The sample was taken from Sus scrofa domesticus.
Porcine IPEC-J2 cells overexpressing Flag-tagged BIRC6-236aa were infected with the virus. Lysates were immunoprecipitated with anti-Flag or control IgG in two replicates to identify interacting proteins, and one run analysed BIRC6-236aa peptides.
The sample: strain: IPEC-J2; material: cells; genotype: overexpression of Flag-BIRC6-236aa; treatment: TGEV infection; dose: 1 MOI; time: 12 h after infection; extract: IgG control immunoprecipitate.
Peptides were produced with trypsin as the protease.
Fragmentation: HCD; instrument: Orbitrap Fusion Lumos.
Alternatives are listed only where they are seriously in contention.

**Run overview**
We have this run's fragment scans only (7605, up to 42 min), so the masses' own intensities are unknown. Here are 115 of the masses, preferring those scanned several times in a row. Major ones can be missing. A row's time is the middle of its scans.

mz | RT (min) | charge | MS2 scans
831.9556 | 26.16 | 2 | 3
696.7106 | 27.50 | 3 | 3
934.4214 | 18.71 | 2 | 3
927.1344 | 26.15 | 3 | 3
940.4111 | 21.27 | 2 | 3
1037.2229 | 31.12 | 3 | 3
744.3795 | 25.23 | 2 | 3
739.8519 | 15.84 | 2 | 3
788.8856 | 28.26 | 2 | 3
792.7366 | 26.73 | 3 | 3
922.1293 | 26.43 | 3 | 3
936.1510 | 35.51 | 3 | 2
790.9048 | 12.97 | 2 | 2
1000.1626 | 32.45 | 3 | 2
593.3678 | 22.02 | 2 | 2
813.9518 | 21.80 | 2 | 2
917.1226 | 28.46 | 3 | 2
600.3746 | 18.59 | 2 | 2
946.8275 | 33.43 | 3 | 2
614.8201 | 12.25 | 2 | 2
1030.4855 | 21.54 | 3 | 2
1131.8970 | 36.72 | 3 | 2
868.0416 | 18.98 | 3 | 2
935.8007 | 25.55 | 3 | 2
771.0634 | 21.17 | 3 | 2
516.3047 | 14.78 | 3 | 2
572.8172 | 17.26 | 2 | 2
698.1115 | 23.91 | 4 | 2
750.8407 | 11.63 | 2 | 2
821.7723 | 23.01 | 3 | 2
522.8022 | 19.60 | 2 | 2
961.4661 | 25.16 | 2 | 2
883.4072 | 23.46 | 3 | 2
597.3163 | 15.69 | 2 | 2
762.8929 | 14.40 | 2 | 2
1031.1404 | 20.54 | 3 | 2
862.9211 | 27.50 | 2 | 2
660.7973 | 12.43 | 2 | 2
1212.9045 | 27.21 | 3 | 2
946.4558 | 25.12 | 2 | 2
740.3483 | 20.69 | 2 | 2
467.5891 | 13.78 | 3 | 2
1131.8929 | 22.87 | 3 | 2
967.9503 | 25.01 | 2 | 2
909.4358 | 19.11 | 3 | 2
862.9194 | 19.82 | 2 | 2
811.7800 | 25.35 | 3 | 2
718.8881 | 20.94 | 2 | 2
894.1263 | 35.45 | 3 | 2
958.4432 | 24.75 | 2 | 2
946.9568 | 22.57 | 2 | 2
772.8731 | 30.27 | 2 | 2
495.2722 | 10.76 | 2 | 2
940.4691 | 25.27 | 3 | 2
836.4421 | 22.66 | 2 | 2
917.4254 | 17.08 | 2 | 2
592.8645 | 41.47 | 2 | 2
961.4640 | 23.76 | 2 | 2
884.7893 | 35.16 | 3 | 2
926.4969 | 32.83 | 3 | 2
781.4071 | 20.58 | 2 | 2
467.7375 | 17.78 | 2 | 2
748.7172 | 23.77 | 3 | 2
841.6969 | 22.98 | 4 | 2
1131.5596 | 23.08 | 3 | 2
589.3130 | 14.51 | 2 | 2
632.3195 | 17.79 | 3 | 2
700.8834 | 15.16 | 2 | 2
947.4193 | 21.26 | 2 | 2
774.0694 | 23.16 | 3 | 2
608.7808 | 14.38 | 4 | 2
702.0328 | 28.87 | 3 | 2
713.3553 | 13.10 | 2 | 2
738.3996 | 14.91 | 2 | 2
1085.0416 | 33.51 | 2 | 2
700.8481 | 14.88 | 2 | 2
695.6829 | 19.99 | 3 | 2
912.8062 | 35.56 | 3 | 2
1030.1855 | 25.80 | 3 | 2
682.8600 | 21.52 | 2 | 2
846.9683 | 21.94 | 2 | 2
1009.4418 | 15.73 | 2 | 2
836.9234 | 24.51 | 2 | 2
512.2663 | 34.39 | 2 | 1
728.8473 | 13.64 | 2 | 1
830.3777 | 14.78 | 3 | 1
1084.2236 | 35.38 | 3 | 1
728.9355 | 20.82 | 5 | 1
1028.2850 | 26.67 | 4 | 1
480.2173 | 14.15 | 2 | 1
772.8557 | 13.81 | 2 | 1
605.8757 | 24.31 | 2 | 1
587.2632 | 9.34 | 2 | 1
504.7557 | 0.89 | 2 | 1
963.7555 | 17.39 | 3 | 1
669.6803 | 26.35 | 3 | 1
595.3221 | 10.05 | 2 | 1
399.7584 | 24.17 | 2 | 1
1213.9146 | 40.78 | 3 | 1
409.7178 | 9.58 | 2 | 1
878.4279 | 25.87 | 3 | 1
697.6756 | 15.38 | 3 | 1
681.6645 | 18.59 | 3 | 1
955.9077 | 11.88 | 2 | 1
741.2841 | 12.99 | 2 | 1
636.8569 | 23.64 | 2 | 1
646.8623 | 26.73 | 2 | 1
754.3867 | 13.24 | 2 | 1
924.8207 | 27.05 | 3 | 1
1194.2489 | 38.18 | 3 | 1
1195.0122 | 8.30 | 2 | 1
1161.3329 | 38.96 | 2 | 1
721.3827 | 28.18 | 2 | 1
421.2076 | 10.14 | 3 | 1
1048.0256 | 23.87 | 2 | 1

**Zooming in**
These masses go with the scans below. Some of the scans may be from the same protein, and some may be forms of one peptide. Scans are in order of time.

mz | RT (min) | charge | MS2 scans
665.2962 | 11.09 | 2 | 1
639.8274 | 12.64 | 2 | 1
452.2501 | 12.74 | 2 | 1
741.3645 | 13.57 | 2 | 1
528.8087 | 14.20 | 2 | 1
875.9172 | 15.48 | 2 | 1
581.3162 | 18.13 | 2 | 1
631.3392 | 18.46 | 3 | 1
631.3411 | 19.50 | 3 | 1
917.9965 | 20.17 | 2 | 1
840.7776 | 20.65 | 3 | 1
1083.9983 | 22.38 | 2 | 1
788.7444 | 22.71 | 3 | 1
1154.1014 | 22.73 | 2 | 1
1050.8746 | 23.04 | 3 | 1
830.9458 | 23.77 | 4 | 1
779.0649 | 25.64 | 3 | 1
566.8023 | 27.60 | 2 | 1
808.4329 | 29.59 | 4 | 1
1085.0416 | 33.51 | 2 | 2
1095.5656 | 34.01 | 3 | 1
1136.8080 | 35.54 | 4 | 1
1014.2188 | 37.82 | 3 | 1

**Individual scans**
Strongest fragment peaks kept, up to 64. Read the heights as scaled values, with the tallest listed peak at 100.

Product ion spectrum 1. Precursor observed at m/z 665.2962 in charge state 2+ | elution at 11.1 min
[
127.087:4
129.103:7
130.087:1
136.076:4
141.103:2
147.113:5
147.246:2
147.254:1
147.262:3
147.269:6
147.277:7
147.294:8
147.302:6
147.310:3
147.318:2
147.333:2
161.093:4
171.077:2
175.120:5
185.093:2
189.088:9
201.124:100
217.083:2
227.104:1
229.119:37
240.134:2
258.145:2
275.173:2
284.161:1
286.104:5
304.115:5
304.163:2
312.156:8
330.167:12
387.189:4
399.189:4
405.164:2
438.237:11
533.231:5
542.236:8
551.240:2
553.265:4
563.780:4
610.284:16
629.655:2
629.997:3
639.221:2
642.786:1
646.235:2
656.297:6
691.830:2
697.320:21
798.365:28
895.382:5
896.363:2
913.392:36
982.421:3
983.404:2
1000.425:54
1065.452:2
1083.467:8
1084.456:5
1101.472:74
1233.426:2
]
Candidate: DITSDTSGDYQK - almost certain, 99%
From: Annexin A1 (ANXA1, P19619)
Fragment ions:
a2 201.124
y10 1101.472
y9 1000.425
b2 229.119
y8 913.392
y7 798.365
y6 697.320
y5 610.284
b3 330.167
y3 438.237
internal TS 189.088
y10-H2O 1083.467
b3-H2O 312.156
y10-H2O++ 542.236
y1-H2O 129.103
internal TSD 304.115
y8-H2O 895.382
y1 147.113
internal TSD-H2O 286.104
y10-NH3 1084.456
internal TS-CO 161.093
b4-H2O 399.189
immonium Y 136.076
y4 553.265
y9-H2O 982.421
y10++ 551.240
internal TS-H2O 171.077
y2-NH3 258.145
internal TSDT 405.164
y2 275.173
y9-NH3 983.404
internal DT 217.083
y8-NH3 896.363
y1-NH3 130.087

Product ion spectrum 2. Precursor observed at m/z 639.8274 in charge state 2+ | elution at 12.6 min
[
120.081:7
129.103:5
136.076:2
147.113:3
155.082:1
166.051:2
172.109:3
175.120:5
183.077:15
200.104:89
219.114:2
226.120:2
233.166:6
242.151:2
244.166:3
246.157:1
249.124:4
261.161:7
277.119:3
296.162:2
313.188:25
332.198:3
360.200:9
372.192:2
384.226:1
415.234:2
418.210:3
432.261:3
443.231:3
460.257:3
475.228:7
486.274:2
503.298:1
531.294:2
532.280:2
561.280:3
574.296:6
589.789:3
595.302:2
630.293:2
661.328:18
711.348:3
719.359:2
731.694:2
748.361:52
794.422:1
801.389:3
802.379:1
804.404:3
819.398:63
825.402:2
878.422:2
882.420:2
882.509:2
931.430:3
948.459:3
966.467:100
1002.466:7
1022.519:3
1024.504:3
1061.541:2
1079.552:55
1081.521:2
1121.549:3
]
Candidate: AQIFASSVDNAR - almost certain, 99%
From: Keratin 18 (KRT18, A0A4X1WBK2) (or a close relative)
Fragment ions:
y9 966.467
b2 200.104
y8 819.398
y10 1079.552
y7 748.361
b3 313.188
y6 661.328
b2-NH3 183.077
y3 360.200
immonium F 120.081
y4 475.228
internal IF 261.161
y5 574.296
internal IF-CO 233.166
y1 175.120
b4 460.257
y9-H2O 948.459
y8-H2O 801.389
a2 172.109
internal IFA 332.198
a4 432.261
b4-NH3 443.231
b5 531.294
internal FA 219.114
y11-H2O++ 595.302
internal QI 242.151
b3-NH3 296.162
y10-H2O 1061.541
a5 503.298
y2 246.157
y8-NH3 802.379

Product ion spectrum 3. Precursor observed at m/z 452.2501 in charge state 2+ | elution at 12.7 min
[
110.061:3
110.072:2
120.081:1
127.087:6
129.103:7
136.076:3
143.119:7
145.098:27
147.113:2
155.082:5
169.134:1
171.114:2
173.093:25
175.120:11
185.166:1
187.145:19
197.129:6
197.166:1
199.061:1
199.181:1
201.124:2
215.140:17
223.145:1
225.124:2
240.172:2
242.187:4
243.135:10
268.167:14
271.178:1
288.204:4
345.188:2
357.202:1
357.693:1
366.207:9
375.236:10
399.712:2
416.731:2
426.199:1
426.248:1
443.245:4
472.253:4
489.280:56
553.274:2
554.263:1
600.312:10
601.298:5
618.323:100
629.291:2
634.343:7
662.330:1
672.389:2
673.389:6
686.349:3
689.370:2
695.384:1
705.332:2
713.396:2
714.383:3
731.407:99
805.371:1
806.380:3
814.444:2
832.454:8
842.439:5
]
Candidate: ATLENSLR - almost certain, 99%
From: Keratin 18 (KRT18, A0A4X1WBK2) (or a close relative)
Fragment ions:
y5 618.323
y6 731.407
y4 489.280
a2 145.098
b2 173.093
internal TL-CO 187.145
internal TL 215.140
b3-H2O 268.167
y1 175.120
y5-H2O 600.312
y3 375.236
internal LE 243.135
y6++ 366.207
y7 832.454
internal TL-H2O 197.129
y5-NH3 601.298
b2-H2O 155.082
precursor-H2O++ 443.245
y4-NH3 472.253
y2 288.204
y6-NH3 714.383
internal LE-H2O 225.124
internal SL 201.124
y7++ 416.731
y6-H2O 713.396
y7-H2O 814.444
y6-NH3++ 357.693
y2-NH3 271.178
y6-H2O++ 357.202

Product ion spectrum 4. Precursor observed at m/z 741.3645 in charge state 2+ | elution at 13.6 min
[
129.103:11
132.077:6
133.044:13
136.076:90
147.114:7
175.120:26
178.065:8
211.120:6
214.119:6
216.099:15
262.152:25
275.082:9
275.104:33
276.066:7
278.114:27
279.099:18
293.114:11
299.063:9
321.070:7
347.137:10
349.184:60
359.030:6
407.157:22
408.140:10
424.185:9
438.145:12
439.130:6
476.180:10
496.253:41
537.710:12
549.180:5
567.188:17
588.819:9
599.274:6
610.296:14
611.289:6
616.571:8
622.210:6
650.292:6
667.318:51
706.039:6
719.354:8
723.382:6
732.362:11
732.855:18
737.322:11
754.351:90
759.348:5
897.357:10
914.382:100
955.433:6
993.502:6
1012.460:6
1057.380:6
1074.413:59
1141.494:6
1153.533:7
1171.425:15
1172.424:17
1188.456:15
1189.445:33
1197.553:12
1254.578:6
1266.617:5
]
Candidate: unknown

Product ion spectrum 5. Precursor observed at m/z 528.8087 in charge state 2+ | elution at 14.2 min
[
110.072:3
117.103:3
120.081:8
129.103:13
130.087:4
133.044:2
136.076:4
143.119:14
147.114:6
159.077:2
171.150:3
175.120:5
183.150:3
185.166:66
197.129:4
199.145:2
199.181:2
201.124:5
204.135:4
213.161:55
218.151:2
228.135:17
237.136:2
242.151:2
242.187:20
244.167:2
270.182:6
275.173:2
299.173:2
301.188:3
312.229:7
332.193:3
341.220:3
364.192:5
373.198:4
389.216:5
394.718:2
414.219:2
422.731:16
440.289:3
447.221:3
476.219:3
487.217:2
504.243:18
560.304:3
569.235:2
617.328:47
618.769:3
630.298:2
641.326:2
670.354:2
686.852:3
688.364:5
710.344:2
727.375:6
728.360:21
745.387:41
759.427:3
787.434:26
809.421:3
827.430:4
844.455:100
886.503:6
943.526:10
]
Candidate: LVVQSTAPGGK - almost certain, 98%
From: Regulatory factor X1 (RFX1, A0A8D1Q776)
Fragment ions:
y9 844.455
a2 185.166
b2 213.161
y7 617.328
y8 745.387
y8-NH3 728.360
internal VQ 228.135
y9++ 422.731
y1-H2O 129.103
y10 943.526
b3 312.229
y1 147.114
y8-H2O 727.375
y8-H2O++ 364.192
y9-NH3 827.430
y2 204.135
y8++ 373.198
y1-NH3 130.087
internal VV-CO 171.150
b4 440.289
internal VV 199.145
y9-NH3++ 414.219

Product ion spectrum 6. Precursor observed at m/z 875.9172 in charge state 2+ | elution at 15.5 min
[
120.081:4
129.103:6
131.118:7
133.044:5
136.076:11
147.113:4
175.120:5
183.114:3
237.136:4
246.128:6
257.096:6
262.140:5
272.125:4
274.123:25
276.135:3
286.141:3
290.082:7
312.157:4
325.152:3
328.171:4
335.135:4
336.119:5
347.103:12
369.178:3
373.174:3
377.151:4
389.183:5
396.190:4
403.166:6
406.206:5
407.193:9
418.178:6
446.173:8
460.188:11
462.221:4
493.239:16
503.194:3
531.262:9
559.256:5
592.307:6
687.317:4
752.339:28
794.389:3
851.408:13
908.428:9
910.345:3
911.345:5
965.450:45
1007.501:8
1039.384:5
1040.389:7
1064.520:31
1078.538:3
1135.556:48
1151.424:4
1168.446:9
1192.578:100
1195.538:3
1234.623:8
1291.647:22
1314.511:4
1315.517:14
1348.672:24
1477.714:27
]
Candidate: none found

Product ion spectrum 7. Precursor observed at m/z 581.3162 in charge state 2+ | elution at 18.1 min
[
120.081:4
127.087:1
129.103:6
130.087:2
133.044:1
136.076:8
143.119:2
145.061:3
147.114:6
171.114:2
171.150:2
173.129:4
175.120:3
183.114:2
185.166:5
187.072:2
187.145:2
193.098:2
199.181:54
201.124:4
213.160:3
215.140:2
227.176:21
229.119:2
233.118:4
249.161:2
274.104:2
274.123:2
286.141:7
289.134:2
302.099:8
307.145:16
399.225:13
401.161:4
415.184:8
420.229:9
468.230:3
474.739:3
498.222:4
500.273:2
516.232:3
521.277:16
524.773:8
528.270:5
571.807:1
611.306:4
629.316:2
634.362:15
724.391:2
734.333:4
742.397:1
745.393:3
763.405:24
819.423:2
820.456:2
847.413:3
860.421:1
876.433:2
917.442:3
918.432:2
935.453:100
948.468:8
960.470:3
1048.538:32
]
Candidate: ILD[Carbamidomethyl]ELTLC[Carbamidomethyl]K - more likely than not, 75% or LLD[Carbamidomethyl]ELTLC[Carbamidomethyl]K - less likely, 15%
Fragment ions (first sequence):
y7 935.453
a2 199.181
y8 1048.538
y6 763.405
b2 227.176
y2 307.145
y4 521.277
y5 634.362
b3 399.225
y3 420.229
internal D[Carbamidomethyl]E 302.099
y8++ 524.773
internal LD[Carbamidomethyl]E 415.184
internal LD[Carbamidomethyl] 286.141
y1-H2O 129.103
y1 147.114
b4 528.270
y7++ 468.230
y6-H2O 745.393
internal D[Carbamidomethyl]ELT 516.232
y7-H2O 917.442
internal LT-CO 187.145
y7-NH3 918.432
internal LT 215.140
b6-H2O 724.391
y1-NH3 130.087
internal D[Carbamidomethyl]E-CO 274.104
y2-H2O 289.134
a4 500.273
internal LC[Carbamidomethyl] 274.123
immonium C(cam) 133.044
b6 742.397

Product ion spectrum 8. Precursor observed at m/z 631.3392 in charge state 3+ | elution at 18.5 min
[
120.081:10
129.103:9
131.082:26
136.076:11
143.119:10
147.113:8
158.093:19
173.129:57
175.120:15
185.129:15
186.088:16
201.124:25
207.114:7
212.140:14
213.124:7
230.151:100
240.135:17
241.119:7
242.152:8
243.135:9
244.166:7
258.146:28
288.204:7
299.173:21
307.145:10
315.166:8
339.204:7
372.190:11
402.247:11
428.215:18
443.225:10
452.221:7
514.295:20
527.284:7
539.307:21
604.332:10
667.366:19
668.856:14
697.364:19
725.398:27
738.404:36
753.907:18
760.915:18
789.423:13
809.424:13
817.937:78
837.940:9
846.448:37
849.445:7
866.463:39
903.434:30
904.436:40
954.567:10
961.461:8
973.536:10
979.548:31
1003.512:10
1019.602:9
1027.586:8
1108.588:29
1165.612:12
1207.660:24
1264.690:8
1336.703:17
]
Candidate: [Carbamidomethyl]-TVNALEVELQAQHNLR - about even, 55%
Fragment ions:
a2 230.151
y14++ 817.937
y7 866.463
y6 738.404
y8 979.548
y9 1108.588
b2 258.146
y12++ 725.398
a1 131.082
y10 1207.660
y4 539.307
internal NAL 299.173
y5 667.366
y1-NH3 158.093
internal NALE 428.215
y13++ 760.915
b2-H2O 240.135
y11 1336.703
internal NA 186.088
internal AL 185.129
y1 175.120
y11++ 668.856
y14-NH3++ 809.424
b3 372.190
y3 402.247
y10++ 604.332
b4 443.225
internal LE 243.135
internal LQ 242.152
y2 288.204

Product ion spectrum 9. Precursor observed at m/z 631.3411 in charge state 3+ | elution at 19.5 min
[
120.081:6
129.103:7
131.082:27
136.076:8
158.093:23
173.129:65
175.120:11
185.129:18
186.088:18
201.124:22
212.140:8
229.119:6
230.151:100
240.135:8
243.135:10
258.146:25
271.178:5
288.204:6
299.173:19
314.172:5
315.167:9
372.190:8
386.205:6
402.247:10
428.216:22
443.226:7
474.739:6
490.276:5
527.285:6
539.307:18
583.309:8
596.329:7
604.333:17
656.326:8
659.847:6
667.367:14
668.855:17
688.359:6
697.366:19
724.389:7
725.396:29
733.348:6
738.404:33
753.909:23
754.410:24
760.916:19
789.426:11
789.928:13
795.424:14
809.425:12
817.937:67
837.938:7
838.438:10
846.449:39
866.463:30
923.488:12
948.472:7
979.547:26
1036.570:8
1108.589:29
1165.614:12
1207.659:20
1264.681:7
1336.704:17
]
Candidate: [Carbamidomethyl]-TVNALEVELQAQHNLR - about even, 50%
Fragment ions:
a2 230.151
y14++ 817.937
y6 738.404
y7 866.463
y12++ 725.396
y9 1108.589
a1 131.082
y8 979.547
b2 258.146
y1-NH3 158.093
internal EV-CO 201.124
internal NALE 428.216
y10 1207.659
y13++ 760.916
internal NAL 299.173
y4 539.307
internal AL 185.129
internal NA 186.088
y11++ 668.855
y10++ 604.333
y11 1336.704
y5 667.367
y14-NH3++ 809.425
y1 175.120
y3 402.247
internal LE 243.135
b3 372.190
b2-H2O 240.135
b4 443.226
y11-H2O++ 659.847
y2 288.204
internal EV 229.119
y2-NH3 271.178
internal ALE 314.172
y8++ 490.276

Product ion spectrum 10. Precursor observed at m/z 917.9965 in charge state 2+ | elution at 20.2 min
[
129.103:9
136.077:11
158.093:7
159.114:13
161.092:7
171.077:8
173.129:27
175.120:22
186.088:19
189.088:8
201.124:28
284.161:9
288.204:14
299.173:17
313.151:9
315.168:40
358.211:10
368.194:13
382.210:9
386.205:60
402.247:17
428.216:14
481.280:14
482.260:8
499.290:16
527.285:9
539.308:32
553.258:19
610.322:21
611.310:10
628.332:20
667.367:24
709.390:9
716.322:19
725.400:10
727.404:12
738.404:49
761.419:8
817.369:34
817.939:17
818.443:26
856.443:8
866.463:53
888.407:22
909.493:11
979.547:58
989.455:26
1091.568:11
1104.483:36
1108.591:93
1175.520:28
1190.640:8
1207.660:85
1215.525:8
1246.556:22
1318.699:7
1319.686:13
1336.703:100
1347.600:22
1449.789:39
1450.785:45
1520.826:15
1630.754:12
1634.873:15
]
Candidate: TVNALEVELQAQHNLR - almost certain, 99%
Fragment ions:
y11 1336.703
y9 1108.591
y10 1207.660
b4 386.205
y8 979.547
y7 866.463
y6 738.404
y12 M+1 1450.785
b3 315.168
y12 1449.789
y4 539.308
b2 201.124
a2 173.129
y14++ M+1 818.443
y5 667.367
y1 175.120
b6-H2O 610.322
b6 628.332
internal NA 186.088
internal NAL 299.173
y14++ 817.939
y3 402.247
b5 499.290
y13 1520.826
y14 1634.873
y2 288.204
internal NALE 428.216
b5-H2O 481.280
y11-NH3 1319.686
b4-H2O 368.194
b7 727.404
y9-NH3 1091.568
a4 358.211
b6-NH3 611.310
y12++ 725.400
b7-H2O 709.390
b8 856.443
b5-NH3 482.260
y10-NH3 1190.640
y11-H2O 1318.699
y1-NH3 158.093

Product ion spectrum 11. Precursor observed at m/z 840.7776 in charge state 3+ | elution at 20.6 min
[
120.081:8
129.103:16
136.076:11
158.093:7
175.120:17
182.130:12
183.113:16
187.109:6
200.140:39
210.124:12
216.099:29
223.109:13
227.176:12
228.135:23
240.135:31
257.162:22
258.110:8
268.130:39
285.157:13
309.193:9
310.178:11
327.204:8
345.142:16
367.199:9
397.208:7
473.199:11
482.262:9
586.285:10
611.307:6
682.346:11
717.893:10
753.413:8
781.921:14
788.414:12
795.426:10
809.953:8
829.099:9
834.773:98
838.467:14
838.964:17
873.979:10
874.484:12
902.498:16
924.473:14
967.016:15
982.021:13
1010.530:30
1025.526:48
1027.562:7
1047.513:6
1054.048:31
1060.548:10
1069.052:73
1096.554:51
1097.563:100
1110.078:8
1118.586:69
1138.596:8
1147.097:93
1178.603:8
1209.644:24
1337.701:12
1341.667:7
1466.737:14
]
Candidate: QVVSSSEQLQSYQAEIIE[Carbamidomethyl]LRR - less likely, 35% or QVVSSSEQLQSYQAE[Carbamidomethyl]IIELRR - less likely, 35%
From: IF rod domain-containing protein (LOC100516036, A0A8D1X5U8), if the peptide is right
Fragment ions (first sequence):
y18++ 1097.563
precursor-H2O+++ 834.773
y19++ 1147.097
a2 200.140
y17++ 1054.048
y16++ 1010.530
internal QS 216.099
b2 228.135
y1 175.120
y13++ M+1 838.964
y14++ 902.498
internal SEQ 345.142
y15++ 967.016
y12++ 781.921
y13++ 838.467
b2-H2O 210.124
internal II 227.176
immonium Y 136.076
b3-NH3 310.178
y11++ 717.893
b3-H2O 309.193
b3 327.204
internal EQ 258.110
b4-NH3 397.208
y1-NH3 158.093
internal VS 187.109

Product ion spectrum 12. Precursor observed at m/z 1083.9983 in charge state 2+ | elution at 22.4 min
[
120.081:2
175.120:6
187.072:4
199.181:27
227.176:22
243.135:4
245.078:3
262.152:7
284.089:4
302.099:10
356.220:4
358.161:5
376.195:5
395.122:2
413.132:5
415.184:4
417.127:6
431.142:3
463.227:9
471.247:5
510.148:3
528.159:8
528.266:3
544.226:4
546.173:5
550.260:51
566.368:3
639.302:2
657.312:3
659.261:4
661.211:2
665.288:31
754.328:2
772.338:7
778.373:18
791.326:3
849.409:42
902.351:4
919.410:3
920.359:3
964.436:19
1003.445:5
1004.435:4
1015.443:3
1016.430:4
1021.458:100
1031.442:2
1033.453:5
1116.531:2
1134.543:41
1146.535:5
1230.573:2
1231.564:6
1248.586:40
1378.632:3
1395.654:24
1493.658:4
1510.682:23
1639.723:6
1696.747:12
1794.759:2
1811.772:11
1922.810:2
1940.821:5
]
Candidate: LLEDGEDFNLGDALDSSNSR - almost certain, 99%
From: Keratin 18 (KRT18, A0A4X1WBK2) (or a close relative)
Fragment ions:
y10 1021.458
y5 550.260
y8 849.409
y11 1134.543
y12 1248.586
y6 665.288
a2 199.181
y13 1395.654
y14 1510.682
b2 227.176
y9 964.436
y7 778.373
y16 1696.747
y17 1811.772
internal EDG 302.099
y4 463.227
b7 772.338
y2 262.152
y1 175.120
internal DGED 417.127
y15 1639.723
y12-NH3 1231.564
b9 1033.453
y18 1940.821
internal LED 358.161
b10 1146.535
y10-H2O 1003.445
b4 471.247
y3 376.195
internal LEDG 415.184
internal LE 243.135
internal GE 187.072
internal EDG-H2O 284.089
b9-NH3 1016.430
y14-NH3 1493.658
b3 356.220
y10-NH3 1004.435
b6 657.312
internal EDGE 431.142
internal ED 245.078
y13-NH3 1378.632
b8 919.410
b9-H2O 1015.443
b5 528.266
b6-H2O 639.302
b7-H2O 754.328
y18-H2O 1922.810
y11-H2O 1116.531
y17-NH3 1794.759
immonium F 120.081
y12-H2O 1230.573

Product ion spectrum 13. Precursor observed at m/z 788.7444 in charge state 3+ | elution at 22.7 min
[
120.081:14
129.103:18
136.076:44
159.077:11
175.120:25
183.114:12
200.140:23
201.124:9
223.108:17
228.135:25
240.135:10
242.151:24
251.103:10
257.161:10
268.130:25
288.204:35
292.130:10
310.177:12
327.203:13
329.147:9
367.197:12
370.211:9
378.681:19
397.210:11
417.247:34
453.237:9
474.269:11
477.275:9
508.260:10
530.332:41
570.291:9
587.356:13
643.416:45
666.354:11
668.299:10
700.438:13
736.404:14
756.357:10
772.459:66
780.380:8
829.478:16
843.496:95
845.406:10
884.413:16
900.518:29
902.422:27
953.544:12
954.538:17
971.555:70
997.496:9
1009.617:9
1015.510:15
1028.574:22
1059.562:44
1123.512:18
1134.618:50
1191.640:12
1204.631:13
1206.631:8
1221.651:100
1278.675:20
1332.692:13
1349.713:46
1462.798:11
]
Candidate: QVVSSSE[Carbamidomethyl]QLQSYQAEIIELR - more likely than not, 75%
From: IF rod domain-containing protein (LOC100516036, A0A8D1X5U8), if the peptide is right
Fragment ions:
y10 1221.651
y7 843.496
y8 971.555
y6 772.459
y9 1134.618
y11 1349.713
y5 643.416
immonium Y 136.076
y4 530.332
y2 288.204
y3 417.247
b8 902.422
y1 175.120
b2 228.135
internal QL 242.151
a2 200.140
internal SY-CO 223.108
b8-H2O 884.413
b9 1015.510
b3 327.203
y10-NH3 1204.631
y11-NH3 1332.692
b3-NH3 310.177
y8-H2O 953.544
y11-H2O++ 666.354
b4-NH3 397.210
y12 1462.798
internal YQ 292.130
b7-H2O 756.357
internal SY 251.103
b9-H2O 997.496
b6-H2O 570.291
internal QLQ 370.211
y8-H2O++ 477.275
internal QAE 329.147

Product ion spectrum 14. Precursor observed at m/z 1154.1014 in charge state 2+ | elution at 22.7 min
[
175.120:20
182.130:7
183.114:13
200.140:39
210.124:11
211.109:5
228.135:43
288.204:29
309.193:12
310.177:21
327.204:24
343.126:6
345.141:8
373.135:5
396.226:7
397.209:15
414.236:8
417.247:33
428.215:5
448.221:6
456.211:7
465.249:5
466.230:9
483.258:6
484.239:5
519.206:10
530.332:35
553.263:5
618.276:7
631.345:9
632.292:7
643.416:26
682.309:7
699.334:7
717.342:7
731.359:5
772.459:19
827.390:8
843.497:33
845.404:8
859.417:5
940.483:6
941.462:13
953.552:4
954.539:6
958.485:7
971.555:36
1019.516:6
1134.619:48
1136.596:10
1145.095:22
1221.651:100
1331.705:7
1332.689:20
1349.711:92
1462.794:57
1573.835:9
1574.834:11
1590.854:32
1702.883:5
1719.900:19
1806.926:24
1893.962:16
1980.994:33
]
Candidate: QVVSSSEQLQSYQAEIIELR - almost certain, 99%
From: IF rod domain-containing protein (LOC100516036, A0A8D1X5U8)
Fragment ions:
y10 1221.651
y11 1349.711
y12 1462.794
y9 1134.619
b2 228.135
a2 200.140
y8 971.555
y4 530.332
y7 843.497
y3 417.247
y17 1980.994
y13 1590.854
y2 288.204
y5 643.416
b3 327.204
y15 1806.926
precursor-H2O++ 1145.095
b3-NH3 310.177
y11-NH3 1332.689
y1 175.120
y14 1719.900
y6 772.459
y16 1893.962
b4-NH3 397.209
b9-NH3 941.462
b3-H2O 309.193
b2-H2O 210.124
y13-NH3 M+1 1574.834
y13-NH3 1573.835
internal SEQ 345.141
b8 845.404
b4 414.236
b8-H2O 827.390
b7-H2O 699.334
b4-H2O 396.226
b7 717.342
y11-H2O 1331.705
b9 958.485
b5-H2O 483.258
b9-H2O 940.483
y14-NH3 1702.883
b2-NH3 211.109
b5-NH3 484.239
y8-H2O 953.552

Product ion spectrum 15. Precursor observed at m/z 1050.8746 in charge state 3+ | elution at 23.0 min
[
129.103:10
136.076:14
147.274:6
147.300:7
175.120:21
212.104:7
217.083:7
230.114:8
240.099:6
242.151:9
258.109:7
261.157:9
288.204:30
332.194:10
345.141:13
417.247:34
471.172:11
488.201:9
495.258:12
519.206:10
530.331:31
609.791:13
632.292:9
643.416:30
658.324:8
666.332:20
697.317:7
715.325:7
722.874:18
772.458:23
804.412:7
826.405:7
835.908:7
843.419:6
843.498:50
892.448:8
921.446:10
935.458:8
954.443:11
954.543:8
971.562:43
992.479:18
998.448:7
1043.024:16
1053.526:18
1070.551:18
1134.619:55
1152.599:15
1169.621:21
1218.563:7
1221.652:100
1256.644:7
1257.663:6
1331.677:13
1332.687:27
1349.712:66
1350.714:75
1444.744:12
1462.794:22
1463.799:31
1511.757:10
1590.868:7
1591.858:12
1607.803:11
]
Candidate: QTEELNKQVVSSSEQLQSYQAEIIELR with an M+1 precursor - highly likely, 90%
From: IF rod domain-containing protein (LOC100516036, A0A8D1X5U8)
Fragment ions:
y10 1221.652
y11 M+1 1350.714
y11 1349.712
y9 1134.619
y7 843.498
y8 971.562
y3 417.247
y12 M+1 1463.799
y4 530.331
y2 288.204
y5 643.416
y11-NH3 1332.687
y6 772.458
y12 1462.794
b10 1169.621
y1 175.120
b9-NH3 1053.526
b9 1070.551
b10-NH3 1152.599
immonium Y 136.076
internal SEQ 345.141
y13 M+1 1591.858
b4-NH3 471.172
internal QL 242.151
b4 488.201
b16-NH3++ 892.448
b2 230.114
internal SE 217.083
b15-NH3++ 835.908
b2-H2O 212.104
y13 1590.868
b6-H2O 697.317
b11 1256.644
b6 715.325
internal EQ 258.109
internal EQ-H2O 240.099
b7 843.419

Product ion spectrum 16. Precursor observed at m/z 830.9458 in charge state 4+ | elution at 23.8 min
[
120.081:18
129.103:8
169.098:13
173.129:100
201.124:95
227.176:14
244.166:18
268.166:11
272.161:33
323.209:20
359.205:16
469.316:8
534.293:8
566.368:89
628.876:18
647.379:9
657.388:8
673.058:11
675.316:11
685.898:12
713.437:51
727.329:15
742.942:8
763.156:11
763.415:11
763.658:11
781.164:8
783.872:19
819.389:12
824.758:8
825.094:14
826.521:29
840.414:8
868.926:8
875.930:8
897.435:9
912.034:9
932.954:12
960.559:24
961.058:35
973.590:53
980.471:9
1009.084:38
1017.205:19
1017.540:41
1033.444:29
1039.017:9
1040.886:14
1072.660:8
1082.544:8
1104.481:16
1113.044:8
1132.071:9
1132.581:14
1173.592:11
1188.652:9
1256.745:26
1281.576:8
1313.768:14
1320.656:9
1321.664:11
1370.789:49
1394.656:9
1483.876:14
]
Candidate: TVAPSTC[Carbamidomethyl]SK[Methyl]PTC[Carbamidomethyl]PPPELLGGPSVFIFPPKPK - more likely than not, 80%
Fragment ions:
a2 173.129
b2 201.124
y5 566.368
y8 973.590
y6 713.437
y13 1370.789
y28+++ M+1 1017.540
y19++ 1009.084
y18++ M+1 961.058
b3 272.161
y7 826.521
y11 1256.745
y18++ 960.559
internal PPK 323.209
y28+++ 1017.205
immonium F 120.081
y11++ 628.876
y2 244.166
y14 1483.876
y12 1313.768
y29+++ 1040.886
internal LL 227.176
internal AP 169.098
y13++ 685.898
y19+++ 673.058
internal PSTC[Carbamidomethyl]SK[Methyl] 675.316
internal VAP 268.166
y28++++ 763.156
y17++ 912.034
internal PPPELL 647.379
y12++ 657.388
y9 1072.660
y4 469.316
y1-H2O 129.103
internal PPPEL 534.293

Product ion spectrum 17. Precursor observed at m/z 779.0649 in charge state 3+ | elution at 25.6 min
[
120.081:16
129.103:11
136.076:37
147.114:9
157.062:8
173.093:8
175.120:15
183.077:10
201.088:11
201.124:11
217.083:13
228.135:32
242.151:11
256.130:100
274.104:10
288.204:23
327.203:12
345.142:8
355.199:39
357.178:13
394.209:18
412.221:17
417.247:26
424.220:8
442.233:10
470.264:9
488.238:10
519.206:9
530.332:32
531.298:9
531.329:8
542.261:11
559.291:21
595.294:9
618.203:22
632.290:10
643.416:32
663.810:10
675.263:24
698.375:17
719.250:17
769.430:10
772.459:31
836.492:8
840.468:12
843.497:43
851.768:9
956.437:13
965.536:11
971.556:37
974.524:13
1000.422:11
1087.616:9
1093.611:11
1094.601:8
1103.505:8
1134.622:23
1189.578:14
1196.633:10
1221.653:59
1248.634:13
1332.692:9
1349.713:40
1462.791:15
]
Compared with scan 14, the neutral mass is about 27.98 Da heavier. The peaks in common include that scan's y5, y6, y7, y8, y9, y10, y11 and y12.
Candidate: [Formyl]-QVVSSSEQLQSYQAEIIELR - highly likely, 90%
From: IF rod domain-containing protein (LOC100516036, A0A8D1X5U8)
Fragment ions:
b2 256.130
y10 1221.653
y7 843.497
y11 1349.713
b3 355.199
immonium Y 136.076
y8 971.556
y4 530.332
a2 228.135
y5 643.416
y6 772.459
y3 417.247
y2 288.204
y9 1134.622
y12 1462.791
y1 175.120
internal SE 217.083
a3 327.203
internal QL 242.151
internal AE 201.088
b4 442.233
internal AE-H2O 183.077
y11-NH3 1332.692
internal AE-CO 173.093
b1 157.062
internal SEQ 345.142
b4-H2O 424.220

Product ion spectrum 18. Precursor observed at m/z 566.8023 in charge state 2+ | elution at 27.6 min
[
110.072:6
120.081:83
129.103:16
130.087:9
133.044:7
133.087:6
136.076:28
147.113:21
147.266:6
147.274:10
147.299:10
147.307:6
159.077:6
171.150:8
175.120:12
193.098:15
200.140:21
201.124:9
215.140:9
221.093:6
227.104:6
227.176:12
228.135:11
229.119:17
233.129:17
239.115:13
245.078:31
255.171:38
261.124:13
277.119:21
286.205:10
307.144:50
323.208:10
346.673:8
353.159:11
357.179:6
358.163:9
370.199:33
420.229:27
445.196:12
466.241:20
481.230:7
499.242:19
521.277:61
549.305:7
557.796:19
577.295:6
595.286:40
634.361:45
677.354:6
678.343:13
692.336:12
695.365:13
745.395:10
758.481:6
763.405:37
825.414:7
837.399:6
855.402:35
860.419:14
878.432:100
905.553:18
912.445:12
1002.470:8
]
Candidate: [Formyl]-ILDELTLC[Carbamidomethyl]K - more likely than not, 70% or [Formyl]-LLDELTLC[Carbamidomethyl]K - less likely, 15%
Fragment ions (first sequence):
y7 878.432
y4 521.277
y2 307.144
y5 634.361
b2 255.171
y6 763.405
b3 370.199
internal DE 245.078
y3 420.229
y1 147.113
b4 499.242
precursor-H2O++ 557.796
internal LD 229.119
y1-H2O 129.103
y7-H2O 860.419
b6-H2O 695.365
a2 227.176
y6-H2O 745.395
internal LD-CO 201.124
y1-NH3 130.087
internal LDE 358.163
internal LT 215.140
b4-H2O 481.230
immonium C(cam) 133.044

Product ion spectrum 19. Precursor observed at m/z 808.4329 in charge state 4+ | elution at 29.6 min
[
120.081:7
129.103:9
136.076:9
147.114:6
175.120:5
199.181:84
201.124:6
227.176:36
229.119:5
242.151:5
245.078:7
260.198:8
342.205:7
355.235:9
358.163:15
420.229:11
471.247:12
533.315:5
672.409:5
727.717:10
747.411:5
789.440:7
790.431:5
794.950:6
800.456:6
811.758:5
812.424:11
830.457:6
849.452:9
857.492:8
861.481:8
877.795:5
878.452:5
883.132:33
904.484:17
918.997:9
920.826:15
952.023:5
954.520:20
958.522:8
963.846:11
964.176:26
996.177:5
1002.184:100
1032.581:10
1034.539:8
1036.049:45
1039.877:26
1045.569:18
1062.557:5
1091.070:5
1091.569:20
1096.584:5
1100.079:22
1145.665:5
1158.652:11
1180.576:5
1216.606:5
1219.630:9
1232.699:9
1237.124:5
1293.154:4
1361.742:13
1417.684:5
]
Candidate: ILDELTLC[Carbamidomethyl]KADLE[Carbamidomethyl]AQVESLKEELLC[Carbamidomethyl]LK - less likely, 25% or ILDELTLC[Carbamidomethyl]KAD[Carbamidomethyl]LEAQVESLKEELLC[Carbamidomethyl]LK - less likely, 25% or ILDELTLC[Carbamidomethyl]K[Carbamidomethyl]ADLEAQVESLKEELLC[Carbamidomethyl]LK - less likely, 20%
From: IF rod domain-containing protein (LOC100516036, A0A8D1X5U8), if the peptide is right
Fragment ions (first sequence):
y25+++ 1002.184
a2 199.181
b2 227.176
y22+++ 883.132
y26+++ 1039.877
y24+++ M+1 964.176
b19++ 1100.079
y7 904.484
internal LDE 358.163
y23+++ 920.826
y11 1361.742
b4 471.247
y3 420.229
y24+++ 963.846
y8 1032.581
y21+++ 849.452
y1-H2O 129.103
b21-H2O++ 1219.630
y10 1232.699
y2 260.198
b3 342.205
internal DE 245.078
y1 147.114
internal SL 201.124
y14++ 830.457
internal LD 229.119
y20+++ 811.758
b19-H2O++ 1091.070
y4 533.315
y9 1145.665
b22++ 1293.154

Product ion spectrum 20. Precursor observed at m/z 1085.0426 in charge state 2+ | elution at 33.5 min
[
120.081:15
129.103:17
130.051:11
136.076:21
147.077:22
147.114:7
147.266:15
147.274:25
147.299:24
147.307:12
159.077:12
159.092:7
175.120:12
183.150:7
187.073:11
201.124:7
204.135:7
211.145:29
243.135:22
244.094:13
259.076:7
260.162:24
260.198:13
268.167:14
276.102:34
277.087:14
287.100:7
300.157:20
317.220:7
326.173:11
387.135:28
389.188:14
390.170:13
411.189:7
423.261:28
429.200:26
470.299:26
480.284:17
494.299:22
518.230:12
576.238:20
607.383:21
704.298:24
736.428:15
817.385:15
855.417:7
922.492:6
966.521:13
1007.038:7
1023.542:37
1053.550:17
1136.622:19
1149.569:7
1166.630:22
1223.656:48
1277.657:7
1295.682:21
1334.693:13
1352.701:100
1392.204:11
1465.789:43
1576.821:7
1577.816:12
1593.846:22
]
Candidate: ADLEM[Oxidation]QIESLTE[Carbamidomethyl]ELAYLK - highly likely, 85%
From: Keratin, type I cytoskeletal 10 (KRT10, P13645, Homo sapiens) (or a close relative), a common contaminant
Fragment ions:
y11 1352.701
y10 1223.656
y12 1465.789
y8 1023.542
internal M[Oxidation]Q 276.102
y3 423.261
b4 429.200
b6 704.298
y4 494.299
y13 1593.846
internal LE 243.135
immonium Y 136.076
y5 607.383
b5 576.238
b3 300.157
y9 1136.622
y1-H2O 129.103
b7 817.385
y6 736.428
internal M[Oxidation]QI 389.188
internal EM[Oxidation] 277.087
internal LEM[Oxidation] 390.170
y2 260.198
y11-H2O 1334.693
a2 159.077
internal LEM[Oxidation]Q 518.230
y13-NH3 M+1 1577.816
b2 187.073
y13-NH3 1576.821
internal EM[Oxidation]-H2O 259.076
b4-H2O 411.189
y1 147.114
internal SL 201.124
y7 922.492

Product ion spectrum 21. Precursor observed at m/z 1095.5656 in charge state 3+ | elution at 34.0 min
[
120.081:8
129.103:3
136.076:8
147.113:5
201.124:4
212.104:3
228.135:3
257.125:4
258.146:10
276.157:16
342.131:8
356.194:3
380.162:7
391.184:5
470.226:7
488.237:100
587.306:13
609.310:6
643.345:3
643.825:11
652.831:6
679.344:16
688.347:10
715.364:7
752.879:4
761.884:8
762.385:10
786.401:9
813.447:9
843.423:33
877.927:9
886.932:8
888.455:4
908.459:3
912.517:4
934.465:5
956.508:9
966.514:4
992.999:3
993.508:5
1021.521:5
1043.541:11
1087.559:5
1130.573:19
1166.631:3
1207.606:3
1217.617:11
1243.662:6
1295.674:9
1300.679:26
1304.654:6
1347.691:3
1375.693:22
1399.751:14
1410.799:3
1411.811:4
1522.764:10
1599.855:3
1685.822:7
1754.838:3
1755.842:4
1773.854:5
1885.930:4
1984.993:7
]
Candidate: ASLDRPFTSLESAFYSIVGLSSLGAQVPDEK - almost certain, 99%
From: Dolichyl-diphosphooligosaccharide--protein glycosyltransferase subunit 2 (RPN2, Q9GL01)
Fragment ions:
y4 488.237
y8 843.423
y13 1300.679
b13 1375.693
y11 1130.573
b13-H2O++ 679.344
y2 276.157
y14 1399.751
y5 587.306
b11 1217.617
y10 1043.541
b12-H2O++ 643.825
b14++ M+1 762.385
b13++ 688.347
y2-H2O 258.146
b14 1522.764
y7 786.401
b16-H2O++ 877.927
y9 956.508
immonium Y 136.076
immonium F 120.081
b14++ 761.884
b16++ 886.932
internal PDE 342.131
y6 715.364
y4-H2O 470.226
b15 1685.822
b18 1984.993
b12++ 652.831
b12 1304.654
b11++ 609.310
y12 1243.662
y3 391.184
b17-H2O++ 934.465
b19++ 1021.521
b18++ M+1 993.508
y1 147.113
b17 1885.930
b16-NH3 1755.842
internal GAQ 257.125
internal SL 201.124
b14-H2O++ 752.879
b8 888.455
y1-H2O 129.103
internal QV 228.135
y16 1599.855
b16-H2O 1754.838
internal GAQV 356.194
b18++ 992.999
a13 1347.691

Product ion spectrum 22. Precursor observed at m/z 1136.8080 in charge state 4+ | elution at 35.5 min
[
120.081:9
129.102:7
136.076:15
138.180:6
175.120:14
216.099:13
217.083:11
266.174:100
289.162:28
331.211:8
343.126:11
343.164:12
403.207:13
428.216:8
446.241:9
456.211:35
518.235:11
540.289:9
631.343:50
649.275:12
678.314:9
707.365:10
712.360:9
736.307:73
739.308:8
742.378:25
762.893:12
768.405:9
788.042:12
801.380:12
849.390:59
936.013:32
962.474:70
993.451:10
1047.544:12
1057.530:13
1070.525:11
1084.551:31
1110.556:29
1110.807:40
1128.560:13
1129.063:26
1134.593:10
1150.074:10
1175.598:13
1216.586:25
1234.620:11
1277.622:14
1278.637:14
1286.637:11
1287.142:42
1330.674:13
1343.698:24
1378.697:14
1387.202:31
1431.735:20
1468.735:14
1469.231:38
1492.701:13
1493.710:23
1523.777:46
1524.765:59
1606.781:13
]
Candidate: LDNLQQEIDFLTALYQAELSQM[Oxidation]QTQISETN[Deamidated]VILSMDNNR - about even, 50% or LDNLQQEIDFLTALYQAELSQM[Oxidation]QTQISETNVILSMDNNR with an M+1 precursor - less likely, 10%
From: Keratin, type II cytoskeletal 1 (KRT1, P04264, Homo sapiens) (or a close relative), a common contaminant, if the peptide is right
Fragment ions (first sequence):
y6 736.307
y8 962.474
y7 849.390
y2 289.162
b10 1216.586
y13 1493.710
immonium Y 136.076
y1 175.120
y11 1277.622
y14 1606.781
y3 403.207
y5 649.275
b3 343.164
y4 518.235
immonium F 120.081
b6 712.360

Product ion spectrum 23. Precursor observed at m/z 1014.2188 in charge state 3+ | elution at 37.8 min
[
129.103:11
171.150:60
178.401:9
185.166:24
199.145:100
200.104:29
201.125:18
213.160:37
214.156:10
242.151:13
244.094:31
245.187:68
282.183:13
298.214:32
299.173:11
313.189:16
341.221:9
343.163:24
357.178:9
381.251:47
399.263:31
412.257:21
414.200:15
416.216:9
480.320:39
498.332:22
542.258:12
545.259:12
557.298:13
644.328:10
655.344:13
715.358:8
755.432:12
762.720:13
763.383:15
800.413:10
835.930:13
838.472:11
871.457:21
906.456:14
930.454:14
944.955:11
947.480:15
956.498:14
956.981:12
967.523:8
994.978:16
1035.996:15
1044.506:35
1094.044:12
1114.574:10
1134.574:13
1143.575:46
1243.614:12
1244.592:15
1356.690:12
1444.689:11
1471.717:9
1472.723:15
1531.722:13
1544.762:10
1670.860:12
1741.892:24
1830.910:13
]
Candidate: VVVTVEQTEEELDKAASTINEVAQIVLL - almost certain, 99%
From: Serine palmitoyltransferase 1 (SPTLC1, A0A8D1KWV6)
Fragment ions:
b2 199.145
y2 245.187
a2 171.150
b4-H2O 381.251
b21++ 1143.575
b5-H2O 480.320
internal IV 213.160
b3 298.214
internal NE 244.094
b4 399.263
internal AQ 200.104
internal IV-CO 185.166
b16 1741.892
internal NEV 343.163
b5 498.332
b16++ 871.457
internal VAQI 412.257
internal VT 201.125
internal AQI 313.189
b13 M+1 1472.723
internal NEVA 414.200
b17-NH3++ 906.456
b21-H2O++ 1134.574
b15++ 835.930
internal QI 242.151
b15 1670.860
b7 755.432
b18-NH3++ 956.981
b11 1243.614
b12 1356.690
b8-H2O 838.472
internal VAQ 299.173
b14++ 800.413
internal QI-CO 214.156
b10 1114.574
internal QIV 341.221
internal STIN 416.216
b13 1471.717
internal VEQ 357.178
b9-H2O 967.523

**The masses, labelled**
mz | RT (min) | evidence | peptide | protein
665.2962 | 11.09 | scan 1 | DITSDTSGDYQK | ANXA1
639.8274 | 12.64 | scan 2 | AQIFASSVDNAR | KRT18 (or a close relative)
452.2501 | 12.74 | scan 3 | ATLENSLR | KRT18 (or a close relative)
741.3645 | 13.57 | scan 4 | unknown | -
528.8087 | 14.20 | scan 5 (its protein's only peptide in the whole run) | LVVQSTAPGGK | RFX1 (rests on one peptide)
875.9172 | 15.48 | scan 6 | unknown | -
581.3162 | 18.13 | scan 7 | ILD[Carbamidomethyl]ELTLC[Carbamidomethyl]K (I or L uncertain) | -
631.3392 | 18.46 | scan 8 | [Carbamidomethyl]-TVNALEVELQAQHNLR (uncertain) | -
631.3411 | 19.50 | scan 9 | [Carbamidomethyl]-TVNALEVELQAQHNLR (uncertain) | -
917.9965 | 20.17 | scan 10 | TVNALEVELQAQHNLR | -
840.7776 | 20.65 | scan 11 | QVVSSSEQLQSYQAEIIE[Carbamidomethyl]LRR (only a guess) | IF rod domain-containing protein (A0A8D1X5U8), if the peptide is right
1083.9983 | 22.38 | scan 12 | LLEDGEDFNLGDALDSSNSR | KRT18 (or a close relative)
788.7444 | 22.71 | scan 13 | QVVSSSE[Carbamidomethyl]QLQSYQAEIIELR (uncertain) | IF rod domain-containing protein (A0A8D1X5U8), if the peptide is right
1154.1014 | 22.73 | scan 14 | QVVSSSEQLQSYQAEIIELR | IF rod domain-containing protein (A0A8D1X5U8)
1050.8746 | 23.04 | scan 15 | QTEELNKQVVSSSEQLQSYQAEIIELR with an M+1 precursor | IF rod domain-containing protein (A0A8D1X5U8)
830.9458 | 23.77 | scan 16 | TVAPSTC[Carbamidomethyl]SK[Methyl]PTC[Carbamidomethyl]PPPELLGGPSVFIFPPKPK (uncertain) | -
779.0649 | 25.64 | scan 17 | [Formyl]-QVVSSSEQLQSYQAEIIELR | IF rod domain-containing protein (A0A8D1X5U8)
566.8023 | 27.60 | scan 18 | [Formyl]-ILDELTLC[Carbamidomethyl]K (I or L uncertain) | -
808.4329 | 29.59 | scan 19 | ILDELTLC[Carbamidomethyl]KADLE[Carbamidomethyl]AQVESLKEELLC[Carbamidomethyl]LK (only a guess) | IF rod domain-containing protein (A0A8D1X5U8), if the peptide is right
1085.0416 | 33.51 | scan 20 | ADLEM[Oxidation]QIESLTE[Carbamidomethyl]ELAYLK | KRT10 of Homo sapiens (or a close relative), a contaminant
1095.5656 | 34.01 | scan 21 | ASLDRPFTSLESAFYSIVGLSSLGAQVPDEK | RPN2
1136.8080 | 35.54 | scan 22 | LDNLQQEIDFLTALYQAELSQM[Oxidation]QTQISETN[Deamidated]VILSMDNNR (uncertain) | KRT1 of Homo sapiens (or a close relative), a contaminant, if the peptide is right
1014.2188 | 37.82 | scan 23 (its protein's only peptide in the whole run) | VVVTVEQTEEELDKAASTINEVAQIVLL | SPTLC1 (rests on one peptide)

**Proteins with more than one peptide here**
- Scans 2, 3 and 12: 3 peptides of Keratin 18 (KRT18, A0A4X1WBK2). These scans cover residues 131-142, 311-318 and 376-395 of its 423 residues.
- Scans 14, 15 and 17: 2 peptides of IF rod domain-containing protein (LOC100516036, A0A8D1X5U8). These scans cover residues 267-293 of its 422 residues. Scans 11, 13 and 19 may belong here too.